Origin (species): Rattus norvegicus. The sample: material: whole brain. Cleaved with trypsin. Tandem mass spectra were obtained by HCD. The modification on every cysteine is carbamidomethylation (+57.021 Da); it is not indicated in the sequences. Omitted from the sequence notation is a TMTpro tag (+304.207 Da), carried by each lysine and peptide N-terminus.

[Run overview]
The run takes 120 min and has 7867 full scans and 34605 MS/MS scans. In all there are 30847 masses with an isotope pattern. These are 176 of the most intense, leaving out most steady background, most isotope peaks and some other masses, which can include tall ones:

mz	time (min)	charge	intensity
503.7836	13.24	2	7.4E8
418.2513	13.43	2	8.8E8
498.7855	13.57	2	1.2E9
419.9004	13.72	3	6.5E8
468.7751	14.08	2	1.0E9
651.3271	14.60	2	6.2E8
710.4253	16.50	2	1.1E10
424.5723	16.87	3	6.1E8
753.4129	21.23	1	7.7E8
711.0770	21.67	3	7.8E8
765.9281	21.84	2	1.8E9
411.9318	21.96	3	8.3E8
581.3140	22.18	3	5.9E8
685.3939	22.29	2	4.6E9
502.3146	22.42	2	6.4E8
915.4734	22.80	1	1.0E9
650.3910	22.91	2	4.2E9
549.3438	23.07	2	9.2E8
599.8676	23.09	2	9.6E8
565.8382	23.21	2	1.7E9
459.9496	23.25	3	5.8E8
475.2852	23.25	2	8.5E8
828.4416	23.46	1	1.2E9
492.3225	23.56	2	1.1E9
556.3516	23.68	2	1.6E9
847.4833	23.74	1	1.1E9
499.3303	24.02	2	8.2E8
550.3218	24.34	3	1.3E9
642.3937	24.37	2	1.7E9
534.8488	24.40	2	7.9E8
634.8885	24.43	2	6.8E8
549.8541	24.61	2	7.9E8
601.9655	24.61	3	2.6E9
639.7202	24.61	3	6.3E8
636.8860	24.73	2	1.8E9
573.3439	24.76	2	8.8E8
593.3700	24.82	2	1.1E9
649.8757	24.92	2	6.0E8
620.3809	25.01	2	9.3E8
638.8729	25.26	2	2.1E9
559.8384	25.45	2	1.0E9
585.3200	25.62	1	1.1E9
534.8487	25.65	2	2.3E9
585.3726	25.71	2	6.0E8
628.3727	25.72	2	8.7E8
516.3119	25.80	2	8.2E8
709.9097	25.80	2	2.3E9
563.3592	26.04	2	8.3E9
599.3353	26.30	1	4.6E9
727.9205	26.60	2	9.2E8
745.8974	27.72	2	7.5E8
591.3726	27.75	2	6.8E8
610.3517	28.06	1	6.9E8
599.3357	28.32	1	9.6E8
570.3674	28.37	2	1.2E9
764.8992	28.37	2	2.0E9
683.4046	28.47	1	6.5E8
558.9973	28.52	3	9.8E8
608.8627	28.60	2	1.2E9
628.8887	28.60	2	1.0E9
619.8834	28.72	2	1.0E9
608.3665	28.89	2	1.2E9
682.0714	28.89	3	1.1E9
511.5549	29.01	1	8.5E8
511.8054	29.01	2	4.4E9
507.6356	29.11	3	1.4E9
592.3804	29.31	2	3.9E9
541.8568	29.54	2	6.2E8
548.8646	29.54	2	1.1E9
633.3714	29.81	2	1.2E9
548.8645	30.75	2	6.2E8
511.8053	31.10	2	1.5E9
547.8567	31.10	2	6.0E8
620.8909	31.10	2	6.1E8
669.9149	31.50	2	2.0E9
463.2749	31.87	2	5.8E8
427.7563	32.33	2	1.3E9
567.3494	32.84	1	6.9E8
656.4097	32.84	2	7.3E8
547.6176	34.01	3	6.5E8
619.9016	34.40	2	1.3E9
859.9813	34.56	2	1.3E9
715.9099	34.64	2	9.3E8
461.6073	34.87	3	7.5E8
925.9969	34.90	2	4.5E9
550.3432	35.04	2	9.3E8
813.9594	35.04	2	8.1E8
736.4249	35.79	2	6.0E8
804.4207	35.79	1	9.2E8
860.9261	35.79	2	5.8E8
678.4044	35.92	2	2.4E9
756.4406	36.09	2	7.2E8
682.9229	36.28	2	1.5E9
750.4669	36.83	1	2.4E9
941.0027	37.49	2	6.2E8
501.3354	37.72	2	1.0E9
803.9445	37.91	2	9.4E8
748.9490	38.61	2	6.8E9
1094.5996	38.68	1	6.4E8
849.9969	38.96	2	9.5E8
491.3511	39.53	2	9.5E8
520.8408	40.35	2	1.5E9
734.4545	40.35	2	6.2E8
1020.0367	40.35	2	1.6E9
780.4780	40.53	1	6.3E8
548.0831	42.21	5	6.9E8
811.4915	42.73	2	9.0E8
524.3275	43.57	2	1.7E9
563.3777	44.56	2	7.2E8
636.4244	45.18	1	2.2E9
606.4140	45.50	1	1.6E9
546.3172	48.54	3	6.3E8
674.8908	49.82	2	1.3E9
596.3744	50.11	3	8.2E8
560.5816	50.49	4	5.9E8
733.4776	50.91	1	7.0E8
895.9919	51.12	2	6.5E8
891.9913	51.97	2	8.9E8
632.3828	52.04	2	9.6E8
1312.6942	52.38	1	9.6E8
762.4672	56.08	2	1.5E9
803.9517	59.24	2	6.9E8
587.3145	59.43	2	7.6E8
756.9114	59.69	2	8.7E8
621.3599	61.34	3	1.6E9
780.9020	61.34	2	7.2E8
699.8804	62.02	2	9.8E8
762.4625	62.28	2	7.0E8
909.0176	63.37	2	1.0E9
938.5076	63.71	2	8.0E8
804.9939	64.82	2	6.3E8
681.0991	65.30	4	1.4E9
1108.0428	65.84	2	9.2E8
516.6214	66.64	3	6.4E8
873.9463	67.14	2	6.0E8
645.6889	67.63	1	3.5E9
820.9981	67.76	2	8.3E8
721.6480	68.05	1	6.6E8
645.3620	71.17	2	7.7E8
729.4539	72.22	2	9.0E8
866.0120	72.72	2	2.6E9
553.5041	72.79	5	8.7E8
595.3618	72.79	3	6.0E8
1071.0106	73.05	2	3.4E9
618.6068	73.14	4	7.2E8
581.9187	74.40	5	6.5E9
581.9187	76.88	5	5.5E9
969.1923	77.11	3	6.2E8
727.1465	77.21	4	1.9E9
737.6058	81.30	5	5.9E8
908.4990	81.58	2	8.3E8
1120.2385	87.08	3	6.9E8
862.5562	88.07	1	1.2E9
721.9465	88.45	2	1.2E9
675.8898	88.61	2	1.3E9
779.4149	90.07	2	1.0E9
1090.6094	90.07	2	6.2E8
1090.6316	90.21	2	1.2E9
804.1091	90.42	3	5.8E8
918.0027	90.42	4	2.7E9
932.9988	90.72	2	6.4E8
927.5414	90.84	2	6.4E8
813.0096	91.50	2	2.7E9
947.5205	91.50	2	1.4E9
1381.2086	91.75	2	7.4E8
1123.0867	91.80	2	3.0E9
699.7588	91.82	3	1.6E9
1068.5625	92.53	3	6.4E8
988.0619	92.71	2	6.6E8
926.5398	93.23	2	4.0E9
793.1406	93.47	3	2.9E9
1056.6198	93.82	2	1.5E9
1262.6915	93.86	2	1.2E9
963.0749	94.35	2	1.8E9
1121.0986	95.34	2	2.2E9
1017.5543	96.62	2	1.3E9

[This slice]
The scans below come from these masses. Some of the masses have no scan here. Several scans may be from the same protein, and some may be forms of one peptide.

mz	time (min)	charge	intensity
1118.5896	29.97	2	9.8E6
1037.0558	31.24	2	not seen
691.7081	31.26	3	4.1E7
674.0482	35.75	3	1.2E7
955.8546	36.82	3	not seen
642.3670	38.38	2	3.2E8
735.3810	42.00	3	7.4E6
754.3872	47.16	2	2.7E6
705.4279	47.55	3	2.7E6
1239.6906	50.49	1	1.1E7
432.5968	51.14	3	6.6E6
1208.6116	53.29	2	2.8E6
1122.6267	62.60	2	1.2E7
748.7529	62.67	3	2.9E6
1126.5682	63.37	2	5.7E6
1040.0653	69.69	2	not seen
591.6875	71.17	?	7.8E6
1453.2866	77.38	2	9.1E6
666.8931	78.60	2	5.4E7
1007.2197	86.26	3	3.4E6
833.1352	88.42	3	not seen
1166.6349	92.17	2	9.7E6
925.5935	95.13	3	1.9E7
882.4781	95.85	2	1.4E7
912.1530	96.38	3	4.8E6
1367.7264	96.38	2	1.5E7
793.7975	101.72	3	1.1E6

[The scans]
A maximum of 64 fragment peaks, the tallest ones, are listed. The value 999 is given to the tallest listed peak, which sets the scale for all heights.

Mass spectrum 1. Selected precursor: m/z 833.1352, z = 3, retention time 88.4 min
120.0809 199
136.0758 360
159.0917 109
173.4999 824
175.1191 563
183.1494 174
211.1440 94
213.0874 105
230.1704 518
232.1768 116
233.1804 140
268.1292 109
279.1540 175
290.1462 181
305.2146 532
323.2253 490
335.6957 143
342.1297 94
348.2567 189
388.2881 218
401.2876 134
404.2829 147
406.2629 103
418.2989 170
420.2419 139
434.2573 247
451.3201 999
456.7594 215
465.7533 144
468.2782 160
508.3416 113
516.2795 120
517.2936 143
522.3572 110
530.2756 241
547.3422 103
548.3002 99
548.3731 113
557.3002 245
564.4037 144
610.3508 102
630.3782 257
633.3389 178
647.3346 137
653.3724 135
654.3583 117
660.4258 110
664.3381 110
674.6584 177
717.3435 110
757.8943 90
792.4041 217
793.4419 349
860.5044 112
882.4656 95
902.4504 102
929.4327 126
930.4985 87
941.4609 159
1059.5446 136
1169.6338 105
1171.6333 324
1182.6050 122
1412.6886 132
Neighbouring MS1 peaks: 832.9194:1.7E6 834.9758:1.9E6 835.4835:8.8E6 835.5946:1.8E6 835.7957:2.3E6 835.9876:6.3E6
Peaks accounted for: 175.1191: y1, 290.1462: y2, 929.4327: y8, 434.2573: b1, 547.3422: b2, 660.4258: b3, 860.5044: b5, 406.2629: a1, 136.0758: immonium Y, 305.2146: tag ion
Best hit: ELLAEYKIGELNPEDR [0.90]

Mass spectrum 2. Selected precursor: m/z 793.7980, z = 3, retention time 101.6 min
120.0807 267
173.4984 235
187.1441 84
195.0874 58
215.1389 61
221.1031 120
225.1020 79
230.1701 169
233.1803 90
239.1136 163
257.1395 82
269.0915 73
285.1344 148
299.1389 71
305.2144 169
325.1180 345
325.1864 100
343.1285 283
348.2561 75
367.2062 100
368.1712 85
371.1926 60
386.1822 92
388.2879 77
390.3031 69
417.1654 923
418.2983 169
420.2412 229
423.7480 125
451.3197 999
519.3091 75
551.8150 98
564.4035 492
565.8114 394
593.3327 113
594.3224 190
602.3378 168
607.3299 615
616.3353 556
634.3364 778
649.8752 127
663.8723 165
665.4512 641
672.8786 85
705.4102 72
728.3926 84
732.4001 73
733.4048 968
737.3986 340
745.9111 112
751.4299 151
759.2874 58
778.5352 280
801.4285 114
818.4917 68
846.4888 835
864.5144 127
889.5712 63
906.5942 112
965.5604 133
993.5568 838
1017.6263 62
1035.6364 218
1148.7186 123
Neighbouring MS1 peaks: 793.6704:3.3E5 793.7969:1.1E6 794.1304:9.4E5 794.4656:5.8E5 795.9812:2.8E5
Peaks accounted for: 451.3197: y1, 564.4035: y2, 665.4512: y3, 778.5352: y4, 906.5942: y5, 1035.6364: y6, 1148.7186: y7, 420.2412: b1, 519.3091: b2, 634.3364: b3, 733.4048: b4, 846.4888: b5, 993.5568: b6, 565.8114: b7 2+, 616.3353: b8 2+, 672.8786: b9 2+, 737.3986: b10 2+, 801.4285: b11 2+, 889.5712: y5-NH3, 1017.6263: y6-H2O, 864.5144: y12-H2O 2+, 607.3299: b8-H2O 2+, 663.8723: b9-H2O 2+, 728.3926: b10-H2O 2+, 705.4102: a4, 818.4917: a5, 965.5604: a6, 187.1441: int TI-CO, 215.1389: int TI, 221.1031: int HT-H2O, 239.1136: int HT, 257.1395: int FH-CO, 285.1344: int FH, 368.1712: int FHT-H2O, 371.1926: int IEQ, 386.1822: int FHT, 120.0807: immonium F, 305.2144: tag ion
Best hit: DVDVIFHTIEQLTIK [0.99]

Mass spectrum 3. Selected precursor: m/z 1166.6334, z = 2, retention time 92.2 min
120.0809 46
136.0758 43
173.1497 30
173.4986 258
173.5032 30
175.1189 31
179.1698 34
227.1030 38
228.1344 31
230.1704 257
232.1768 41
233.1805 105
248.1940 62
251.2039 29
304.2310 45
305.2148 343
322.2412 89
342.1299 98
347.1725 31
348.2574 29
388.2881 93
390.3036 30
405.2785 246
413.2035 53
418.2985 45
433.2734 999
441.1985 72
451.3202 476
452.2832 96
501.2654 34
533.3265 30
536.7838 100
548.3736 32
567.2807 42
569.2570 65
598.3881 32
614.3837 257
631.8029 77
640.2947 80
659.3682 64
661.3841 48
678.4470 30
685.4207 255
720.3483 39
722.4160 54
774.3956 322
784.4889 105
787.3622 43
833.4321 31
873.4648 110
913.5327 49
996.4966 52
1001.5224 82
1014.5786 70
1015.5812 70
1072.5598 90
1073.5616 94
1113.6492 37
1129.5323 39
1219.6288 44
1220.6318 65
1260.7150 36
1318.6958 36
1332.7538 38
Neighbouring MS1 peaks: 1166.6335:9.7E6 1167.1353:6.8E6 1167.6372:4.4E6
Peaks accounted for: 451.3202: y1, 614.3837: y2, 685.4207: y3, 784.4889: y4, 913.5327: y5, 1014.5786: y6, 1113.6492: y7, 1260.7150: y8, 433.2734: b1, 659.3682: b3, 774.3956: b4, 873.4648: b5, 1001.5224: b6, 1072.5598: b7, 1219.6288: b8, 1318.6958: b9, 405.2785: a1, 227.1030: int PE, 228.1344: int VQ, 342.1299: int PED, 347.1725: int QAF, 441.1985: int PEDV, 569.2570: int PEDVQ, 640.2947: int PEDVQA, 120.0809: immonium F, 136.0758: immonium Y, 305.2148: tag ion, 1015.5812: y6 M+1, 1073.5616: b7 M+1, 1220.6318: b8 M+1
Best hit: QPEDVQAFVTEVAYK [0.99]

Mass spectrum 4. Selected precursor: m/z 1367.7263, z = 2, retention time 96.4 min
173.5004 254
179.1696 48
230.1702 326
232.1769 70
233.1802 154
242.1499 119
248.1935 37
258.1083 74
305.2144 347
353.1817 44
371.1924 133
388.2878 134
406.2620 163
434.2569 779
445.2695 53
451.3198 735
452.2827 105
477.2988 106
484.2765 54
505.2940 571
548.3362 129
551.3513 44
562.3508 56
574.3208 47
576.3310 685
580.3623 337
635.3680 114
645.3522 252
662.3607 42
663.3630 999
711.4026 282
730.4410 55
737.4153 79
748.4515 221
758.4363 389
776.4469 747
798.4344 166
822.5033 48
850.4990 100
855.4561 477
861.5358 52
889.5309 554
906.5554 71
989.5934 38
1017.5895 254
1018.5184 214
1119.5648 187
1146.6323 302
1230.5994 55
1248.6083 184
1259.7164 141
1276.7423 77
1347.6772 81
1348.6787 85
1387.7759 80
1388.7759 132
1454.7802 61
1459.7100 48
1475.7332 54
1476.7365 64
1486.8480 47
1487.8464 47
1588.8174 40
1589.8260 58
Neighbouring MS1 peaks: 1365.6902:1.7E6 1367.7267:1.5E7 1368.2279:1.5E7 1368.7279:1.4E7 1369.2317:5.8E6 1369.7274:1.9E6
Peaks accounted for: 451.3198: y1, 580.3623: y2, 711.4026: y3, 798.4344: y4, 855.4561: y5, 1018.5184: y6, 1119.5648: y7, 1248.6083: y8, 1347.6772: y9, 1475.7332: y10, 1588.8174: y11, 434.2569: b1, 505.2940: b2, 576.3310: b3, 663.3630: b4, 776.4469: b5, 889.5309: b6, 1017.5895: b7, 1146.6323: b8, 1259.7164: b9, 1387.7759: b10, 1486.8480: b11, 562.3508: y2-H2O, 1230.5994: y8-H2O, 645.3522: b4-H2O, 758.4363: b5-H2O, 406.2620: a1, 477.2988: a2, 548.3362: a3, 635.3680: a4, 748.4515: a5, 861.5358: a6, 989.5934: a7, 242.1499: int LQ, 258.1083: int QE, 353.1817: int LQE-H2O, 371.1924: int LQE, 484.2765: int ILQE, 305.2144: tag ion, 1348.6787: y9 M+1, 1388.7759: b10 M+1, 1476.7365: y10 M+1, 1487.8464: b11 M+1, 1589.8260: y11 M+1
Best hit: EAASILQELQVETYGSMEK [0.99]

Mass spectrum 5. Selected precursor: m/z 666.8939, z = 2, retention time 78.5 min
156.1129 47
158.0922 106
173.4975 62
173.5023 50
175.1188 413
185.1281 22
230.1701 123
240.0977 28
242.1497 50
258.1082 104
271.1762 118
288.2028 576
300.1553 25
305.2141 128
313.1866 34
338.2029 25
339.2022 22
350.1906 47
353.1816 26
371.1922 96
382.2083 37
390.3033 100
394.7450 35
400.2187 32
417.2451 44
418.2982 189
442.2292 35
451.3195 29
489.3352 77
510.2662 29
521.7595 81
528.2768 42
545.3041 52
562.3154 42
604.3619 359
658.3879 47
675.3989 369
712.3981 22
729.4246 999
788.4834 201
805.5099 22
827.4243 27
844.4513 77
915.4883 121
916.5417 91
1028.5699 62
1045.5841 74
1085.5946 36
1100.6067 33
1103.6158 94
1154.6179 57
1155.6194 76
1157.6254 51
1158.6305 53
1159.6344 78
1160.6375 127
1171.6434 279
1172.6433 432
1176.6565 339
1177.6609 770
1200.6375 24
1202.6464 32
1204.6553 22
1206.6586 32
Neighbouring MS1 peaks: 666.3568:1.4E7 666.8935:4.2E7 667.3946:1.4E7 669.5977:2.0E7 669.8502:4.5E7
Peaks accounted for: 175.1188: y1, 288.2028: y2, 417.2451: y3, 545.3041: y4, 658.3879: y5, 729.4246: y6, 844.4513: y7, 915.4883: y8, 418.2982: b1, 489.3352: b2, 604.3619: b3, 675.3989: b4, 788.4834: b5, 916.5417: b6, 1045.5841: b7, 158.0922: y1-NH3, 271.1762: y2-NH3, 400.2187: y3-NH3, 528.2768: y4-NH3, 712.3981: y6-NH3, 827.4243: y7-NH3, 390.3033: a1, 185.1281: int AL, 240.0977: int QE-H2O, 242.1497: int LQ, 258.1082: int QE, 300.1553: int DAL, 313.1866: int ALQ, 353.1816: int LQE-H2O, 371.1922: int LQE, 442.2292: int ALQE, 305.2141: tag ion
Best hit: LADALQELR [0.99]

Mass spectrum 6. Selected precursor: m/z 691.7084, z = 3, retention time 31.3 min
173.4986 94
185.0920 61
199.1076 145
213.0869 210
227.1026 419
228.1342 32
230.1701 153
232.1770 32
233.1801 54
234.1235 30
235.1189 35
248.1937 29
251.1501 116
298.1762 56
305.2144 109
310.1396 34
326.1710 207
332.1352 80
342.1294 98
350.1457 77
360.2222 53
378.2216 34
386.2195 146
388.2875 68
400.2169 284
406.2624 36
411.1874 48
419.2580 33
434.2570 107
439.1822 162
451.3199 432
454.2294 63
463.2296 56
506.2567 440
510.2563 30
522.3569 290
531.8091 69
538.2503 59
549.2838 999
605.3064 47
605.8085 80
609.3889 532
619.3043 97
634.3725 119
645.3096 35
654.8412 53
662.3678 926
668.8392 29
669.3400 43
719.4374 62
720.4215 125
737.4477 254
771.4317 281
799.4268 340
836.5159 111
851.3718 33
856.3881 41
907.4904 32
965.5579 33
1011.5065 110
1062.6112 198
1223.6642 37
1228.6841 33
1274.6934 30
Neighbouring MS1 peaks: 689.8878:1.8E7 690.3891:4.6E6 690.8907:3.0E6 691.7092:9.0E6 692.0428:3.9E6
Peaks accounted for: 451.3199: y1, 522.3569: y2, 609.3889: y3, 737.4477: y4, 836.5159: y5, 965.5579: y6, 1062.6112: y7, 531.8091: y7 2+, 1274.6934: y9, 434.2570: b1, 549.2838: b2, 662.3678: b3, 799.4268: b4, 400.2169: b4 2+, 1011.5065: b6, 506.2567: b6 2+, 619.3043: b8 2+, 668.8392: b9 2+, 719.4374: y4-H2O, 720.4215: y4-NH3, 360.2222: y4-H2O 2+, 406.2624: a1, 634.3725: a3, 771.4317: a4, 185.0920: int PD-CO, 199.1076: int PE-CO, 213.0869: int PD, 227.1026: int PE, 228.1342: int VQ, 235.1189: int HP, 251.1501: int LH, 310.1396: int PDP, 326.1710: int PEV, 342.1294: int DPE, 350.1457: int HPD, 439.1822: int PDPE, 454.2294: int PEVQ, 463.2296: int DLHP, 538.2503: int PDPEV, 305.2144: tag ion, 669.3400: b9 2+ M+1
Best hit: EDLHPDPEVQSAK [0.99]

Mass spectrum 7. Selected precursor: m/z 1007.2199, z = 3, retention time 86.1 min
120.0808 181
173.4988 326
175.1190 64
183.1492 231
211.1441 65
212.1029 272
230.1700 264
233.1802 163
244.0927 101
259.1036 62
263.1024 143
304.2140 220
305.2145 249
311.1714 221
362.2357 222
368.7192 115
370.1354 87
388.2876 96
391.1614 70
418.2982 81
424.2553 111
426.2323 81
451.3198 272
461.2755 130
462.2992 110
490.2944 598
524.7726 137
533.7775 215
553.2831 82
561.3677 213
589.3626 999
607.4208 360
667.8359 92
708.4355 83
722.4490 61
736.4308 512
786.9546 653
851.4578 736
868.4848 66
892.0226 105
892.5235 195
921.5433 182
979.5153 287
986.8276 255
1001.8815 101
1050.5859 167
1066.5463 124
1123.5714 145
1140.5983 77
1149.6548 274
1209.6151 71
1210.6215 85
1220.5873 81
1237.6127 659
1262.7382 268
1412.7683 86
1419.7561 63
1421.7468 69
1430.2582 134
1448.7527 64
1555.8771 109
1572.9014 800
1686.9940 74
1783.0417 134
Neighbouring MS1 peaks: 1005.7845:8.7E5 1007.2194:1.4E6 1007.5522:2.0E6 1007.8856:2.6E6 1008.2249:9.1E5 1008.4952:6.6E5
Peaks accounted for: 451.3198: y1, 607.4208: y2, 304.2140: y2 2+, 722.4490: y3, 921.5433: y5, 461.2755: y5 2+, 1050.5859: y6, 1149.6548: y7, 1262.7382: y8, 1572.9014: y11, 786.9546: y11 2+, 1783.0417: y13, 892.0226: y13 2+, 362.2357: b1, 490.2944: b2, 589.3626: b3, 736.4308: b4, 851.4578: b5, 979.5153: b6, 1066.5463: b7, 1123.5714: b8, 1237.6127: b9, 1555.8771: y11-NH3, 1220.5873: b9-NH3, 462.2992: a2, 561.3677: a3, 708.4355: a4, 1209.6151: a9, 183.1492: int PL-CO, 211.1441: int PL, 212.1029: int NP, 244.0927: int DQ, 259.1036: int SGN, 263.1024: int FD, 311.1714: int PNV, 391.1614: int FDQ, 424.2553: int LPNV, 120.0808: immonium F, 305.2145: tag ion, 892.5235: y13 2+ M+1, 1210.6215: a9 M+1
Best hit: GQVFDQSGNPLPNVIVEAQDRK [0.99]

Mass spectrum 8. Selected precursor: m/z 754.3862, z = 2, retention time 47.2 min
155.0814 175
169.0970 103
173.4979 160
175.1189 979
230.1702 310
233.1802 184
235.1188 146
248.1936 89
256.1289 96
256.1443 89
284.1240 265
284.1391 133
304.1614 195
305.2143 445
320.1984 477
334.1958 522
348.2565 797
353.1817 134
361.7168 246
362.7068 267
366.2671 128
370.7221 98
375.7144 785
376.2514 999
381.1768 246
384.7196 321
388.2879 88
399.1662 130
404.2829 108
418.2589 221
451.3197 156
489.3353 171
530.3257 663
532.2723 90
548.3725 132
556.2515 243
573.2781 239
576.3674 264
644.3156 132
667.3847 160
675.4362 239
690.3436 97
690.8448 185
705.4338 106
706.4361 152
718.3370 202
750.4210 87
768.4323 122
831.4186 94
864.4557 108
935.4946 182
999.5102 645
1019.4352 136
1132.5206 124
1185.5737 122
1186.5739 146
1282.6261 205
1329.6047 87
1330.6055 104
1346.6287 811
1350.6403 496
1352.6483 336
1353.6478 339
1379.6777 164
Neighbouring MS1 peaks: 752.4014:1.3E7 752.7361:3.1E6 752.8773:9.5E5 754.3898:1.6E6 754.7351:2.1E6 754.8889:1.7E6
Peaks accounted for: 175.1189: y1, 573.2781: y4, 644.3156: y5, 1019.4352: y8, 1132.5206: y9, 376.2514: b1, 489.3353: b2, 576.3674: b3, 864.4557: b5, 935.4946: b6, 556.2515: y4-NH3, 348.2565: a1, 548.3725: a3, 399.1662: int PWD, 305.2143: tag ion
Best hit: ALSCQAPWDR [0.99]

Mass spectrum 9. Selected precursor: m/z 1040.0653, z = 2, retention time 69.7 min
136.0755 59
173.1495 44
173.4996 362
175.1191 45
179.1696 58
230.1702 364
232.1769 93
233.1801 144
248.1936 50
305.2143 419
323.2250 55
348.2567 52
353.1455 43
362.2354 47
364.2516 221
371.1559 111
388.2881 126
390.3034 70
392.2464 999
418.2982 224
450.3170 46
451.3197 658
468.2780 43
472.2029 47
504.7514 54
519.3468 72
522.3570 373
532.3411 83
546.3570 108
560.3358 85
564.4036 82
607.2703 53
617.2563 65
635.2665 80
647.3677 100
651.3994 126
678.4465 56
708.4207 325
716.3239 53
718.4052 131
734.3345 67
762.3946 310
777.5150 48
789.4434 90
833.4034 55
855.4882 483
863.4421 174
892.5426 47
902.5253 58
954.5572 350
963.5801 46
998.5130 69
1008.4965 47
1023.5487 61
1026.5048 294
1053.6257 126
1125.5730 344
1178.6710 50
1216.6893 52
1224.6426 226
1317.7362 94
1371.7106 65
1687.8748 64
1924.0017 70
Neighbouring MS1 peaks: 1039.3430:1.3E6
Peaks accounted for: 451.3197: y1, 522.3570: y2, 651.3994: y3, 708.4207: y4, 855.4882: y5, 954.5572: y6, 1053.6257: y7, 1216.6893: y8, 1317.7362: y9, 1687.8748: y13, 392.2464: b1, 560.3358: b3, 647.3677: b4, 762.3946: b5, 863.4421: b6, 1026.5048: b7, 1125.5730: b8, 1224.6426: b9, 1371.7106: b10, 1008.4965: b7-H2O, 364.2516: a1, 532.3411: a3, 998.5130: a7, 371.1559: int PASD, 472.2029: int PASDT, 635.2665: int PASDTY, 136.0755: immonium Y, 305.2143: tag ion
Best hit: SPASDTYVVFGEAK [0.99]

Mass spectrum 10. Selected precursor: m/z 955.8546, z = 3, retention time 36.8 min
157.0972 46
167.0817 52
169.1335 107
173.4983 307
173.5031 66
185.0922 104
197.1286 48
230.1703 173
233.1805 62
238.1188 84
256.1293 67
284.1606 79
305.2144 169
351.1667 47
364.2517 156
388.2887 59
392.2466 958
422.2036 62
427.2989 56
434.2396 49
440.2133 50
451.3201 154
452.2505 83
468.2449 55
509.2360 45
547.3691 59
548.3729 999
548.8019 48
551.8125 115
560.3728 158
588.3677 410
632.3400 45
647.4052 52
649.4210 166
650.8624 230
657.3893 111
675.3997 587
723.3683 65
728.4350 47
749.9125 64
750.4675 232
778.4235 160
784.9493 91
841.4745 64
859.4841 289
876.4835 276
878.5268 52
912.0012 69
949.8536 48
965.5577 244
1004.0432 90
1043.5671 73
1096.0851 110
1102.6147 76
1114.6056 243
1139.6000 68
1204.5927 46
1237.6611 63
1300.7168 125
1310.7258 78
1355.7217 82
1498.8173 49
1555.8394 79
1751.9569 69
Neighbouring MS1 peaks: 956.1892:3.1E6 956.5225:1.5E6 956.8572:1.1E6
Peaks accounted for: 451.3201: y1, 548.3729: y2, 649.4210: y3, 750.4675: y4, 878.5268: y5, 965.5577: y6, 1102.6147: y7, 551.8125: y7 2+, 1300.7168: y9, 650.8624: y9 2+, 1498.8173: y11, 749.9125: y11 2+, 1555.8394: y12, 778.4235: y12 2+, 1751.9569: y14, 876.4835: y14 2+, 912.0012: y15 2+, 1004.0432: y17 2+, 1096.0851: y19 2+, 1139.6000: y20 2+, 1237.6611: y22 2+, 392.2466: b1, 588.3677: b3, 675.3997: b4, 859.4841: b6, 1043.5671: b8, 1114.6056: b9, 1310.7258: b11, 657.3893: b4-H2O, 841.4745: b6-H2O, 364.2517: a1, 560.3728: a3, 647.4052: a4, 949.8536: p-H2O 3+, 157.0972: int VG, 167.0817: int SP-H2O, 169.1335: int PV-CO, 185.0922: int SP, 197.1286: int PV, 238.1188: int PSA-H2O, 256.1293: int PSA, 284.1606: int PVS, 440.2133: int PSPSA, 452.2505: int PSAPV, 468.2449: int PVSPS, 305.2144: tag ion
Best hit: SPVSPSPSAPVGPTPTHSQTTPK [0.99]

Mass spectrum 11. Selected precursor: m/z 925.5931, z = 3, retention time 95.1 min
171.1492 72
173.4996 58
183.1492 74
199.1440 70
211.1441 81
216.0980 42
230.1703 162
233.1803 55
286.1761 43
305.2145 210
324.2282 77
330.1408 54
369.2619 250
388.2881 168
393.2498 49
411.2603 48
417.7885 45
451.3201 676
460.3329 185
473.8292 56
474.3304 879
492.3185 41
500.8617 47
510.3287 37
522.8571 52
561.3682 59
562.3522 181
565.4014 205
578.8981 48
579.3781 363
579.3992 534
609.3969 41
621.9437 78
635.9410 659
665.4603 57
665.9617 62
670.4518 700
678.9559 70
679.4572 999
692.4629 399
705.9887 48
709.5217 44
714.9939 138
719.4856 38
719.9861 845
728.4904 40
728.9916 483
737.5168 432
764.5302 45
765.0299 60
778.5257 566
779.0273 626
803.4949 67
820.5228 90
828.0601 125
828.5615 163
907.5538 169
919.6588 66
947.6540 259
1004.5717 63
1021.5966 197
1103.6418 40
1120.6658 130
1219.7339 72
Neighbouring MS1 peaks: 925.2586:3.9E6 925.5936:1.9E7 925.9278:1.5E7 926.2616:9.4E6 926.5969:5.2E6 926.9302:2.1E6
Peaks accounted for: 451.3201: y1, 579.3781: y2, 692.4629: y3, 820.5228: y4, 907.5538: y5, 1021.5966: y6, 1120.6658: y7, 1219.7339: y8, 737.5168: b1, 369.2619: b1 2+, 417.7885: b2 2+, 947.6540: b3, 474.3304: b3 2+, 522.8571: b4 2+, 579.3992: b5 2+, 635.9410: b6 2+, 679.4572: b7 2+, 728.9916: b8 2+, 778.5257: b9 2+, 828.0601: b10 2+, 561.3682: y2-H2O, 562.3522: y2-NH3, 803.4949: y4-NH3, 1004.5717: y6-NH3, 1103.6418: y7-NH3, 670.4518: b7-H2O 2+, 719.9861: b8-H2O 2+, 709.5217: a1, 919.6588: a3, 171.1492: int VV-CO, 183.1492: int PI-CO, 199.1440: int VV, 211.1441: int PI, 216.0980: int SQ, 286.1761: int SVV, 324.2282: int IPL, 330.1408: int NSQ, 411.2603: int PLLS, 510.3287: int PLLSV, 609.3969: int PLLSVV, 305.2145: tag ion, 779.0273: b9 2+ M+1, 828.5615: b10 2+ M+1
Best hit: KPIPLLSVVVVNSQLQK [0.99]

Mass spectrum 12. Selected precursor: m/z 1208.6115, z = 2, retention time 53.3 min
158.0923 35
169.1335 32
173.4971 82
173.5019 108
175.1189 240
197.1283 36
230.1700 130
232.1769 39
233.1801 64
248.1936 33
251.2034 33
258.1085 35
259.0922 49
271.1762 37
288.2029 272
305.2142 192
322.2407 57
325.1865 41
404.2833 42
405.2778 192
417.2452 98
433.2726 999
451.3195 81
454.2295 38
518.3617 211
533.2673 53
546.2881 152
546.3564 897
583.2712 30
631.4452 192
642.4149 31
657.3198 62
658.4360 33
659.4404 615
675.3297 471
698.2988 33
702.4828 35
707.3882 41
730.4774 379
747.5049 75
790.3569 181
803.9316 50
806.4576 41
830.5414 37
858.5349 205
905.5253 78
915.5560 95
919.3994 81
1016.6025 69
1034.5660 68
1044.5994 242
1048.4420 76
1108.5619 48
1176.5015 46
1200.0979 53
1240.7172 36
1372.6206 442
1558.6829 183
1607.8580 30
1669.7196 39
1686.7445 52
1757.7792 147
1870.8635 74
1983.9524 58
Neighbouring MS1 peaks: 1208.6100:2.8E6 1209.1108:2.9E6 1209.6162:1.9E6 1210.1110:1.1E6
Peaks accounted for: 175.1189: y1, 288.2029: y2, 417.2452: y3, 546.2881: y4, 675.3297: y5, 790.3569: y6, 919.3994: y7, 1048.4420: y8, 1176.5015: y9, 1372.6206: y11, 1558.6829: y13, 1686.7445: y14, 1757.7792: y15, 1870.8635: y16, 1983.9524: y17, 433.2726: b1, 546.3564: b2, 659.4404: b3, 730.4774: b4, 858.5349: b5, 915.5560: b6, 1044.5994: b7, 1240.7172: b9, 158.0923: y1-NH3, 271.1762: y2-NH3, 657.3198: y5-H2O, 1669.7196: y14-NH3, 642.4149: b3-NH3, 405.2778: a1, 518.3617: a2, 631.4452: a3, 702.4828: a4, 830.5414: a5, 1016.6025: a7, 1200.0979: p-NH3 2+, 169.1335: int PV-CO, 197.1283: int PV, 258.1085: int QE, 259.0922: int EE, 325.1865: int PVQ, 454.2295: int EPVQ, 583.2712: int PVQEE, 698.2988: int PVQEED, 305.2142: tag ion
Best hit: QLIAQGEPVQEEDEEELR [0.99]

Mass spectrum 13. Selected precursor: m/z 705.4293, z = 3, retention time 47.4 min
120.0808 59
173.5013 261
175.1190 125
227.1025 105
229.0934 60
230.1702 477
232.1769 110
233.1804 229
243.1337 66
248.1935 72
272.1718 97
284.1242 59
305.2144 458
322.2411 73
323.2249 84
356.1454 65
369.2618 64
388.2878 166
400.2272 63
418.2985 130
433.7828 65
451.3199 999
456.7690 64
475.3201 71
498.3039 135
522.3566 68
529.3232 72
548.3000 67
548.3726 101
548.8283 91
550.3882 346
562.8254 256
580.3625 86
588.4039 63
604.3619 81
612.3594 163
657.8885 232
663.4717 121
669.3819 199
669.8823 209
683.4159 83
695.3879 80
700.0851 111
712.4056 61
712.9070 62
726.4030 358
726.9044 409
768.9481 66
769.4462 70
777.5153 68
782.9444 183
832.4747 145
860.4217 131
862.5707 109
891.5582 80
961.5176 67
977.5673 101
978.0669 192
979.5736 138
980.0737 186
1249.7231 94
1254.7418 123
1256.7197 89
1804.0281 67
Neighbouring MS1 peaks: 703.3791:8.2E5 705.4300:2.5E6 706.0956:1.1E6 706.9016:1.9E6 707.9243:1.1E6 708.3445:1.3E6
Peaks accounted for: 451.3199: y1, 550.3882: y2, 663.4717: y3, 777.5153: y4, 891.5582: y5, 369.2618: b1 2+, 433.7828: b2 2+, 498.3039: b3 2+, 562.8254: b4 2+, 612.3594: b5 2+, 669.3819: b6 2+, 726.4030: b7 2+, 782.9444: b8 2+, 832.4747: b9 2+, 305.2144: tag ion, 669.8823: b6 2+ M+1, 726.9044: b7 2+ M+1
Best hit: KEEEVNNLVK [0.90]

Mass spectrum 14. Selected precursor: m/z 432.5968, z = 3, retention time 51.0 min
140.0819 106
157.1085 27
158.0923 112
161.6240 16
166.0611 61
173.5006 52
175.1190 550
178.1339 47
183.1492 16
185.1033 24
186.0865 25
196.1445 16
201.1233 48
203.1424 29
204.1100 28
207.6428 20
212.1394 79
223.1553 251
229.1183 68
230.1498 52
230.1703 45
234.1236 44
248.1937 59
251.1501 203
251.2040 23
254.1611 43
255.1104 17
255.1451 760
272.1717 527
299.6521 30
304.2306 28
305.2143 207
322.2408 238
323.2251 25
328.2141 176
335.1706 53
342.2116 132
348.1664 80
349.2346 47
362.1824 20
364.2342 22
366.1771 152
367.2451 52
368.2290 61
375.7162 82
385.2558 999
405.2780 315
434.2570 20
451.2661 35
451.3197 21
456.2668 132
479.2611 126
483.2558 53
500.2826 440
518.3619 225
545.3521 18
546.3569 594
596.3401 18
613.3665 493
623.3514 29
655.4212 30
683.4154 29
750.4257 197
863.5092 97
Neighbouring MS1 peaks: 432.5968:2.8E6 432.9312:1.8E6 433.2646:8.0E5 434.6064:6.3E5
Peaks accounted for: 175.1190: y1, 272.1717: y2, 385.2558: y3, 500.2826: y4, 613.3665: y5, 750.4257: y6, 375.7162: y6 2+, 863.5092: y7, 546.3569: b2, 683.4154: b3, 342.2116: b3 2+, 456.2668: b5 2+, 157.1085: y1-H2O, 158.0923: y1-NH3, 254.1611: y2-H2O, 255.1451: y2-NH3, 367.2451: y3-H2O, 368.2290: y3-NH3, 483.2558: y4-NH3, 596.3401: y5-NH3, 405.2780: a1, 518.3619: a2, 655.4212: a3, 201.1233: int ID-CO, 223.1553: int IH-CO, 229.1183: int ID, 251.1501: int IH, 364.2342: int IHI, 366.1771: int HID, 479.2611: int IHID, 305.2143: tag ion
Best hit: QIHIDIPR [0.99]

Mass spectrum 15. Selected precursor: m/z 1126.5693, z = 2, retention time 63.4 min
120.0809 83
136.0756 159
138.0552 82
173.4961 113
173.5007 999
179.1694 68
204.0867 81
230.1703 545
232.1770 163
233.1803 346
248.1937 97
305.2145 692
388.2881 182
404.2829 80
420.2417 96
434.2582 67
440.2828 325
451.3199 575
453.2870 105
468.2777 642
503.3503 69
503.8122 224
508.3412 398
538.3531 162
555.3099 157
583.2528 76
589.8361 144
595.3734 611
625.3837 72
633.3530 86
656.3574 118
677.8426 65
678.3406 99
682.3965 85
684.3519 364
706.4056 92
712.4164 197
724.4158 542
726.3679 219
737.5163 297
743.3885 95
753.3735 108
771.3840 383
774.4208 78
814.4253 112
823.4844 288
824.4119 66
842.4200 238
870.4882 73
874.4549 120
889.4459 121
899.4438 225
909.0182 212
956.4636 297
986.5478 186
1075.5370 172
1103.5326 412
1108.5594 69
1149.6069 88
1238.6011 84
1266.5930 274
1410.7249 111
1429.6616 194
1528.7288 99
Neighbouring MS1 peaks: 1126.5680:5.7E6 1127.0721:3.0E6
Peaks accounted for: 451.3199: y1, 508.3412: y2, 595.3734: y3, 724.4158: y4, 823.4844: y5, 986.5478: y6, 1149.6069: y7, 1410.7249: y10, 468.2777: b1, 555.3099: b2, 684.3519: b3, 771.3840: b4, 842.4200: b5, 899.4438: b6, 956.4636: b7, 1103.5326: b8, 1266.5930: b9, 1429.6616: b10, 1528.7288: b11, 706.4056: y4-H2O, 753.3735: b4-H2O, 824.4119: b5-H2O, 440.2828: a1, 656.3574: a3, 743.3885: a4, 814.4253: a5, 1075.5370: a8, 1238.6011: a9, 120.0809: immonium F, 136.0756: immonium Y, 305.2145: tag ion
Best hit: YSESAGGFYYVESGK [0.99]

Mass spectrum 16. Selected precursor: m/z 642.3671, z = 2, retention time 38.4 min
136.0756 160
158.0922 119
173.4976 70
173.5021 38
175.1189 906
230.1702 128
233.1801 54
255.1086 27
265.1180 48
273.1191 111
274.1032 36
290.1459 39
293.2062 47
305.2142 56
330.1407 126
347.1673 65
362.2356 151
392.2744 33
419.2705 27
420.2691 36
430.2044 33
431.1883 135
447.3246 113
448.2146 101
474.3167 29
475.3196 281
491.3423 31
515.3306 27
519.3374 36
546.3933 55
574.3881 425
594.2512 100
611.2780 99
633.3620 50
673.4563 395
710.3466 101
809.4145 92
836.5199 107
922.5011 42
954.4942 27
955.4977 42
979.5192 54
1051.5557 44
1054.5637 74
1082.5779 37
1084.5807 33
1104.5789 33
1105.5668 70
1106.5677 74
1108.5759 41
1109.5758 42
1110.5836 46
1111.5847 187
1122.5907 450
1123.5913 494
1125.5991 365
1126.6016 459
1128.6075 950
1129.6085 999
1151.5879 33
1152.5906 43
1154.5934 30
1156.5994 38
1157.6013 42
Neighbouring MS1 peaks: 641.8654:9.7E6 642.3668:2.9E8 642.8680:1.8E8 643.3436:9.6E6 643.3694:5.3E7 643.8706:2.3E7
Peaks accounted for: 175.1189: y1, 290.1459: y2, 347.1673: y3, 448.2146: y4, 611.2780: y5, 710.3466: y6, 809.4145: y7, 922.5011: y8, 362.2356: b1, 475.3196: b2, 574.3881: b3, 673.4563: b4, 836.5199: b5, 158.0922: y1-NH3, 273.1191: y2-NH3, 330.1407: y3-NH3, 430.2044: y4-H2O, 431.1883: y4-NH3, 594.2512: y5-NH3, 447.3246: a2, 546.3933: a3, 633.3620: p-H2O 2+, 265.1180: int YT, 274.1032: int TGD, 136.0756: immonium Y, 305.2142: tag ion
Best hit: GIVVYTGDR [0.99]

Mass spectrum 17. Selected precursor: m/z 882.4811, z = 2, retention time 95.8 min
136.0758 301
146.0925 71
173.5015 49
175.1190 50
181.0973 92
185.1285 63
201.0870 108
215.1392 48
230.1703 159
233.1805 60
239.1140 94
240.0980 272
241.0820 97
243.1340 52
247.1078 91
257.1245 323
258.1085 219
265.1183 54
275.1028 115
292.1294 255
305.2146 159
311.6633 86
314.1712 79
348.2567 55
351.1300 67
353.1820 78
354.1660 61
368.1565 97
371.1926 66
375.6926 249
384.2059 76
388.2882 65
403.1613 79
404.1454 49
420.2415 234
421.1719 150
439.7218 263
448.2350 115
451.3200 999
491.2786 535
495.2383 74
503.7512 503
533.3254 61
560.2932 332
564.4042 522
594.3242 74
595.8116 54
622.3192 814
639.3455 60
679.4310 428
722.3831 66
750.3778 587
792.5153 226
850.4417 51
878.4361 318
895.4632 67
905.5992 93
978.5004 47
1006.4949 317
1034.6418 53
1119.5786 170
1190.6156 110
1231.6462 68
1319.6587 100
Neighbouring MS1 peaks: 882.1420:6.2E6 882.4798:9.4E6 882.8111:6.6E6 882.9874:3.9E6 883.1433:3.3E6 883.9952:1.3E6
Peaks accounted for: 175.1190: y1, 1231.6462: y11, 533.3254: b2, 305.2146: tag ion
Best hit: LDMLVALAQSNER [0.60]; something else [0.40]
Likely also present: DAMQQQLAEYQELLDIK/3 at m/z 882.15, with 451.3200: y1, 491.2786: b2, 564.4042: y2, 622.3192: b3, 679.4310: y3, 750.3778: b4, 792.5153: y4, 878.4361: b5, 905.5992: y5, 1006.4949: b6, 1034.6418: y6, 1119.5786: b7, 1190.6156: b8, 1319.6587: b9

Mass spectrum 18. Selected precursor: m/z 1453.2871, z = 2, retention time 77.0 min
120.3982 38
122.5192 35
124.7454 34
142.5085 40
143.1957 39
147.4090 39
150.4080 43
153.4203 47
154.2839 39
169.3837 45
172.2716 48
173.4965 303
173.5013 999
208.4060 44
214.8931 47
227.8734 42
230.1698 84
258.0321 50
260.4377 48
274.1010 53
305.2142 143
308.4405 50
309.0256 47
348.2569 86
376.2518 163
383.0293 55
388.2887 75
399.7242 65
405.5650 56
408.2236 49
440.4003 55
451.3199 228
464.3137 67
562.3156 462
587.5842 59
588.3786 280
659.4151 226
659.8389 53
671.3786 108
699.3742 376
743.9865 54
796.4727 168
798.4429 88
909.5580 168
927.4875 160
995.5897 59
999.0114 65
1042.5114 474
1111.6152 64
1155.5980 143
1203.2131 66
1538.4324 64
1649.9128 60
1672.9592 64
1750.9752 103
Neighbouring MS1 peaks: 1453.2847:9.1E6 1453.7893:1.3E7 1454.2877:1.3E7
Peaks accounted for: 451.3199: y1, 588.3786: y2, 659.4151: y3, 796.4727: y4, 909.5580: y5, 1111.6152: y7, 1750.9752: y14, 376.2518: b1, 562.3156: b3, 699.3742: b4, 798.4429: b5, 927.4875: b6, 1042.5114: b7, 1155.5980: b8, 999.0114: b17 2+, 348.2569: a1, 671.3786: a4, 305.2142: tag ion
Best hit: AADHVEDLPGALSTLSDLHAHK [0.99]

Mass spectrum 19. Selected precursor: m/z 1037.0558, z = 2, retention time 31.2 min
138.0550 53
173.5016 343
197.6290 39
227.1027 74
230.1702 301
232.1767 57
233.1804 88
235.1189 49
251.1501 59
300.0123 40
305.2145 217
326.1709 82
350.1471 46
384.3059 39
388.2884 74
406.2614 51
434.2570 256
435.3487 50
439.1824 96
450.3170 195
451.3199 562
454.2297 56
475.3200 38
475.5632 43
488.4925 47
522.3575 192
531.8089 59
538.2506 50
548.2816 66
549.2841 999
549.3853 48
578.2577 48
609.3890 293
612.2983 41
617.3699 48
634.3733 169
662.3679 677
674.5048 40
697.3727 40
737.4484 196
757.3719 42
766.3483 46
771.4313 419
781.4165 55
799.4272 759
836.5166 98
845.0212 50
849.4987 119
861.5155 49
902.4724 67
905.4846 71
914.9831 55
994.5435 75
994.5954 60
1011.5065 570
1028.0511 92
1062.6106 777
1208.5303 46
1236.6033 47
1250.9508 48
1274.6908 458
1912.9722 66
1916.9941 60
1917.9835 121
The same neutral mass as scan 6, in a different charge state and at about the same time. Recurring here: that scan's y1, y2, y3, y4, y5, y7, y7 2+ and y9.
Peaks accounted for: 451.3199: y1, 522.3575: y2, 609.3890: y3, 737.4484: y4, 836.5166: y5, 1062.6106: y7, 531.8089: y7 2+, 1274.6908: y9, 434.2570: b1, 549.2841: b2, 662.3679: b3, 799.4272: b4, 1011.5065: b6, 697.3727: y10-H2O 2+, 781.4165: b4-H2O, 406.2614: a1, 634.3733: a3, 771.4313: a4, 1028.0511: p-H2O 2+, 227.1027: int PE, 235.1189: int HP, 251.1501: int LH, 326.1709: int PEV, 350.1471: int HPD, 439.1824: int PDPE, 454.2297: int PEVQ, 538.2506: int PDPEV, 612.2983: int PEVQSA, 305.2145: tag ion
Best hit: EDLHPDPEVQSAK [0.99]

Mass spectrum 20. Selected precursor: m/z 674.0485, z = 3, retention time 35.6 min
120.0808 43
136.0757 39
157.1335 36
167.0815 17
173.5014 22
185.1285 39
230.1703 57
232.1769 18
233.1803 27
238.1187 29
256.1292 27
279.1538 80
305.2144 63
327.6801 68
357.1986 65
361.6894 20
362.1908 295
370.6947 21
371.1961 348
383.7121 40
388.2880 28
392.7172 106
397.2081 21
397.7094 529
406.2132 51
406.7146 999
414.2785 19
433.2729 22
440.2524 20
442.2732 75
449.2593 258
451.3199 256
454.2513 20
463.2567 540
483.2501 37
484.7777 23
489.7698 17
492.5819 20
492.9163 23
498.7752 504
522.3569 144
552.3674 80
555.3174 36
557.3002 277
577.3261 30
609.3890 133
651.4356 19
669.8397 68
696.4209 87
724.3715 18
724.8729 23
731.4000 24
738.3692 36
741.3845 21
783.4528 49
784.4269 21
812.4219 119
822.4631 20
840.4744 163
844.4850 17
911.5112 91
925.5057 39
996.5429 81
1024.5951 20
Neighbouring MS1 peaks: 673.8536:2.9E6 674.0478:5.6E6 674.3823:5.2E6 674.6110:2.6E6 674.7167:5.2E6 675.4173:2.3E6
Peaks accounted for: 451.3199: y1, 522.3569: y2, 609.3890: y3, 696.4209: y4, 783.4528: y5, 840.4744: y6, 911.5112: y7, 1024.5951: y8, 442.2732: b1, 557.3002: b2, 279.1538: b2 2+, 327.6801: b3 2+, 741.3845: b4, 371.1961: b4 2+, 812.4219: b5, 406.7146: b5 2+, 925.5057: b6, 463.2567: b6 2+, 996.5429: b7, 498.7752: b7 2+, 555.3174: b8 2+, 822.4631: y6-H2O, 362.1908: b4-H2O 2+, 397.7094: b5-H2O 2+, 454.2513: b6-H2O 2+, 489.7698: b7-H2O 2+, 414.2785: a1, 784.4269: a5, 157.1335: int AI-CO, 185.1285: int AI, 238.1187: int PSA-H2O, 256.1292: int PSA, 440.2524: int PSAIA, 305.2144: tag ion
Best hit: HDPSAIAIAGSSSAK [0.99]

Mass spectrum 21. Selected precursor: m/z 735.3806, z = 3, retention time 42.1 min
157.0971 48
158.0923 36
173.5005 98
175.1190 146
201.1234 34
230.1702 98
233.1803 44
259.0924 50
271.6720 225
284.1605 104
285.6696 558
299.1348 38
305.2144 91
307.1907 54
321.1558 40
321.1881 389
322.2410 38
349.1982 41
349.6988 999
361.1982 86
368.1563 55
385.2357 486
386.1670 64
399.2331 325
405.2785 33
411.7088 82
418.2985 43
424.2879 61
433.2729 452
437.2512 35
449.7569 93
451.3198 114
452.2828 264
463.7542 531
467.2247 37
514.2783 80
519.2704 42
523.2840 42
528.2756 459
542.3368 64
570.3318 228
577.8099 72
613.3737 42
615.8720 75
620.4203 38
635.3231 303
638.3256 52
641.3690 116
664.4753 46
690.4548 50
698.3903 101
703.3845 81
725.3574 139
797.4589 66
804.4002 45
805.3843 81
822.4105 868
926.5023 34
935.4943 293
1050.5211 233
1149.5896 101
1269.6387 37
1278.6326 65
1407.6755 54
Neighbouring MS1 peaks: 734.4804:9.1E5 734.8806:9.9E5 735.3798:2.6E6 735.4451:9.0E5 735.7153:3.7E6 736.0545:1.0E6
Peaks accounted for: 175.1190: y1, 437.2512: y3, 638.3256: y5, 725.3574: y6, 822.4105: y7, 411.7088: y7 2+, 935.4943: y8, 1050.5211: y9, 1149.5896: y10, 1278.6326: y11, 1407.6755: y12, 433.2729: b1, 570.3318: b2, 285.6696: b2 2+, 641.3690: b3, 321.1881: b3 2+, 698.3903: b4, 349.6988: b4 2+, 797.4589: b5, 399.2331: b5 2+, 926.5023: b6, 463.7542: b6 2+, 528.2756: b7 2+, 577.8099: b8 2+, 1269.6387: b9, 635.3231: b9 2+, 158.0923: y1-NH3, 321.1558: y2-NH3, 804.4002: y7-H2O, 805.3843: y7-NH3, 519.2704: b7-H2O 2+, 405.2785: a1, 542.3368: a2, 613.3737: a3, 157.0971: int GV, 259.0924: int EE, 299.1348: int PSN, 386.1670: int PSNS, 305.2144: tag ion
Best hit: QHAGVEEVDIPSNSVYR [0.99]

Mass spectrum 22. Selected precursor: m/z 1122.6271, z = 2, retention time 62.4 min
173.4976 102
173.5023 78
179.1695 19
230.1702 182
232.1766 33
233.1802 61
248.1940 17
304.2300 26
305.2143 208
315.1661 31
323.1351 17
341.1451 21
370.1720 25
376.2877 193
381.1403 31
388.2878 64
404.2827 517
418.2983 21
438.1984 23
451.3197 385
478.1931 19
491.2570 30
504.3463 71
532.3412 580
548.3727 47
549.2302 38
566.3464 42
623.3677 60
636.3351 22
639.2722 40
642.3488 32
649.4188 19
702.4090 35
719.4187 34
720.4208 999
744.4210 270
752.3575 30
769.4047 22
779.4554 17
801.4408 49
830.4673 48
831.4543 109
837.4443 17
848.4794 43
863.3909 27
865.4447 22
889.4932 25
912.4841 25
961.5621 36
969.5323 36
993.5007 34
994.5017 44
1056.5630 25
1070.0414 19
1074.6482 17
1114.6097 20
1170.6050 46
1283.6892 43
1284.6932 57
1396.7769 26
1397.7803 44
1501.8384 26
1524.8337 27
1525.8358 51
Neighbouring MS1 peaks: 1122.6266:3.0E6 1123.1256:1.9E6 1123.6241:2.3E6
Peaks accounted for: 451.3197: y1, 566.3464: y2, 623.3677: y3, 720.4208: y4, 848.4794: y5, 961.5621: y6, 1074.6482: y7, 404.2827: b1, 532.3412: b2, 744.4210: b4, 801.4408: b5, 969.5323: b7, 1056.5630: b8, 1170.6050: b9, 1283.6892: b10, 1396.7769: b11, 1524.8337: b12, 702.4090: y4-H2O, 830.4673: y5-H2O, 831.4543: y5-NH3, 912.4841: y15-NH3 2+, 376.2877: a1, 504.3463: a2, 315.1661: int SNL, 341.1451: int QPD, 370.1720: int PASN, 438.1984: int PDGPA, 305.2143: tag ion, 1284.6932: b10 M+1
Best hit: VQPDGPASNLLQPGDK [0.99]

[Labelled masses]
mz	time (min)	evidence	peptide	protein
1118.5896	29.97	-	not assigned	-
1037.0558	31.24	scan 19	EDLHPDPEVQSAK	Chl1
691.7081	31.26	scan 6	EDLHPDPEVQSAK	Chl1
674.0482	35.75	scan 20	HDPSAIAIAGSSSAK	Nup160
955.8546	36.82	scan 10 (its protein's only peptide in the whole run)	SPVSPSPSAPVGPTPTHSQTTPK	Mief2 (rests on one peptide)
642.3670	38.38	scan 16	GIVVYTGDR	Atp1a1
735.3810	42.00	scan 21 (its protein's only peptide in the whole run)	QHAGVEEVDIPSNSVYR	Rnf157 (rests on one peptide)
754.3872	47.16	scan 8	ALSCQAPWDR	Lrrc7
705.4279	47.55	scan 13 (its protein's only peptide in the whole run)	KEEEVNNLVK	Pecr (rests on one peptide)
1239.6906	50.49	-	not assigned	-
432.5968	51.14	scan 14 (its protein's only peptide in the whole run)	QIHIDIPR	Tbc1d22a (rests on one peptide)
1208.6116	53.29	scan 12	QLIAQGEPVQEEDEEELR	Arhgef11
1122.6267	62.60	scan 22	VQPDGPASNLLQPGDK	Lrrc7
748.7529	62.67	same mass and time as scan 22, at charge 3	VQPDGPASNLLQPGDK	Lrrc7
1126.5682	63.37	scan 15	YSESAGGFYYVESGK	Nup160
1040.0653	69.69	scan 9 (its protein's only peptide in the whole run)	SPASDTYVVFGEAK	Nacad (rests on one peptide)
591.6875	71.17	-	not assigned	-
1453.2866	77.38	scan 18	AADHVEDLPGALSTLSDLHAHK	Hba1 (or a close relative)
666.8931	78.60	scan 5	LADALQELR	Lmna
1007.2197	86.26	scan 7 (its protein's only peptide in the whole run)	GQVFDQSGNPLPNVIVEAQDRK	Cpm (rests on one peptide)
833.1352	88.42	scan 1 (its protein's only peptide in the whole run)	ELLAEYKIGELNPEDR	Suox (rests on one peptide)
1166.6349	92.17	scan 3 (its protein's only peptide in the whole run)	QPEDVQAFVTEVAYK	Gnpat (rests on one peptide)
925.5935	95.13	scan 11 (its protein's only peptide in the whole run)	KPIPLLSVVVVNSQLQK	Them4 (rests on one peptide)
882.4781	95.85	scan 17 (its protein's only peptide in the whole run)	LDMLVALAQSNER (uncertain)	Rhbdl1, if the peptide is right (rests on one peptide)
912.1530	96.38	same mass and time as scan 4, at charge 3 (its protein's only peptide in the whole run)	EAASILQELQVETYGSMEK	Psmd12 (rests on one peptide)
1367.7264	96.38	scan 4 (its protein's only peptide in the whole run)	EAASILQELQVETYGSMEK	Psmd12 (rests on one peptide)
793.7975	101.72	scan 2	DVDVIFHTIEQLTIK	Arhgef11

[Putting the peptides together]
- Scans 2 and 12: 2 peptides of Rho guanine nucleotide exchange factor 11 (Arhgef11, Q9ES67). These scans cover residues 1151-1168 and 1426-1440 of its 1527 residues.
- Scans 8 and 22: 2 peptides of Leucine-rich repeat-containing protein 7 (Lrrc7, P70587). These scans cover residues 478-487 and 1437-1452 of its 1490 residues.
- Scans 15 and 20: 2 peptides of Nucleoporin 160 (Nup160, D3ZBL6). These scans cover residues 45-59 and 1169-1183 of its 1406 residues.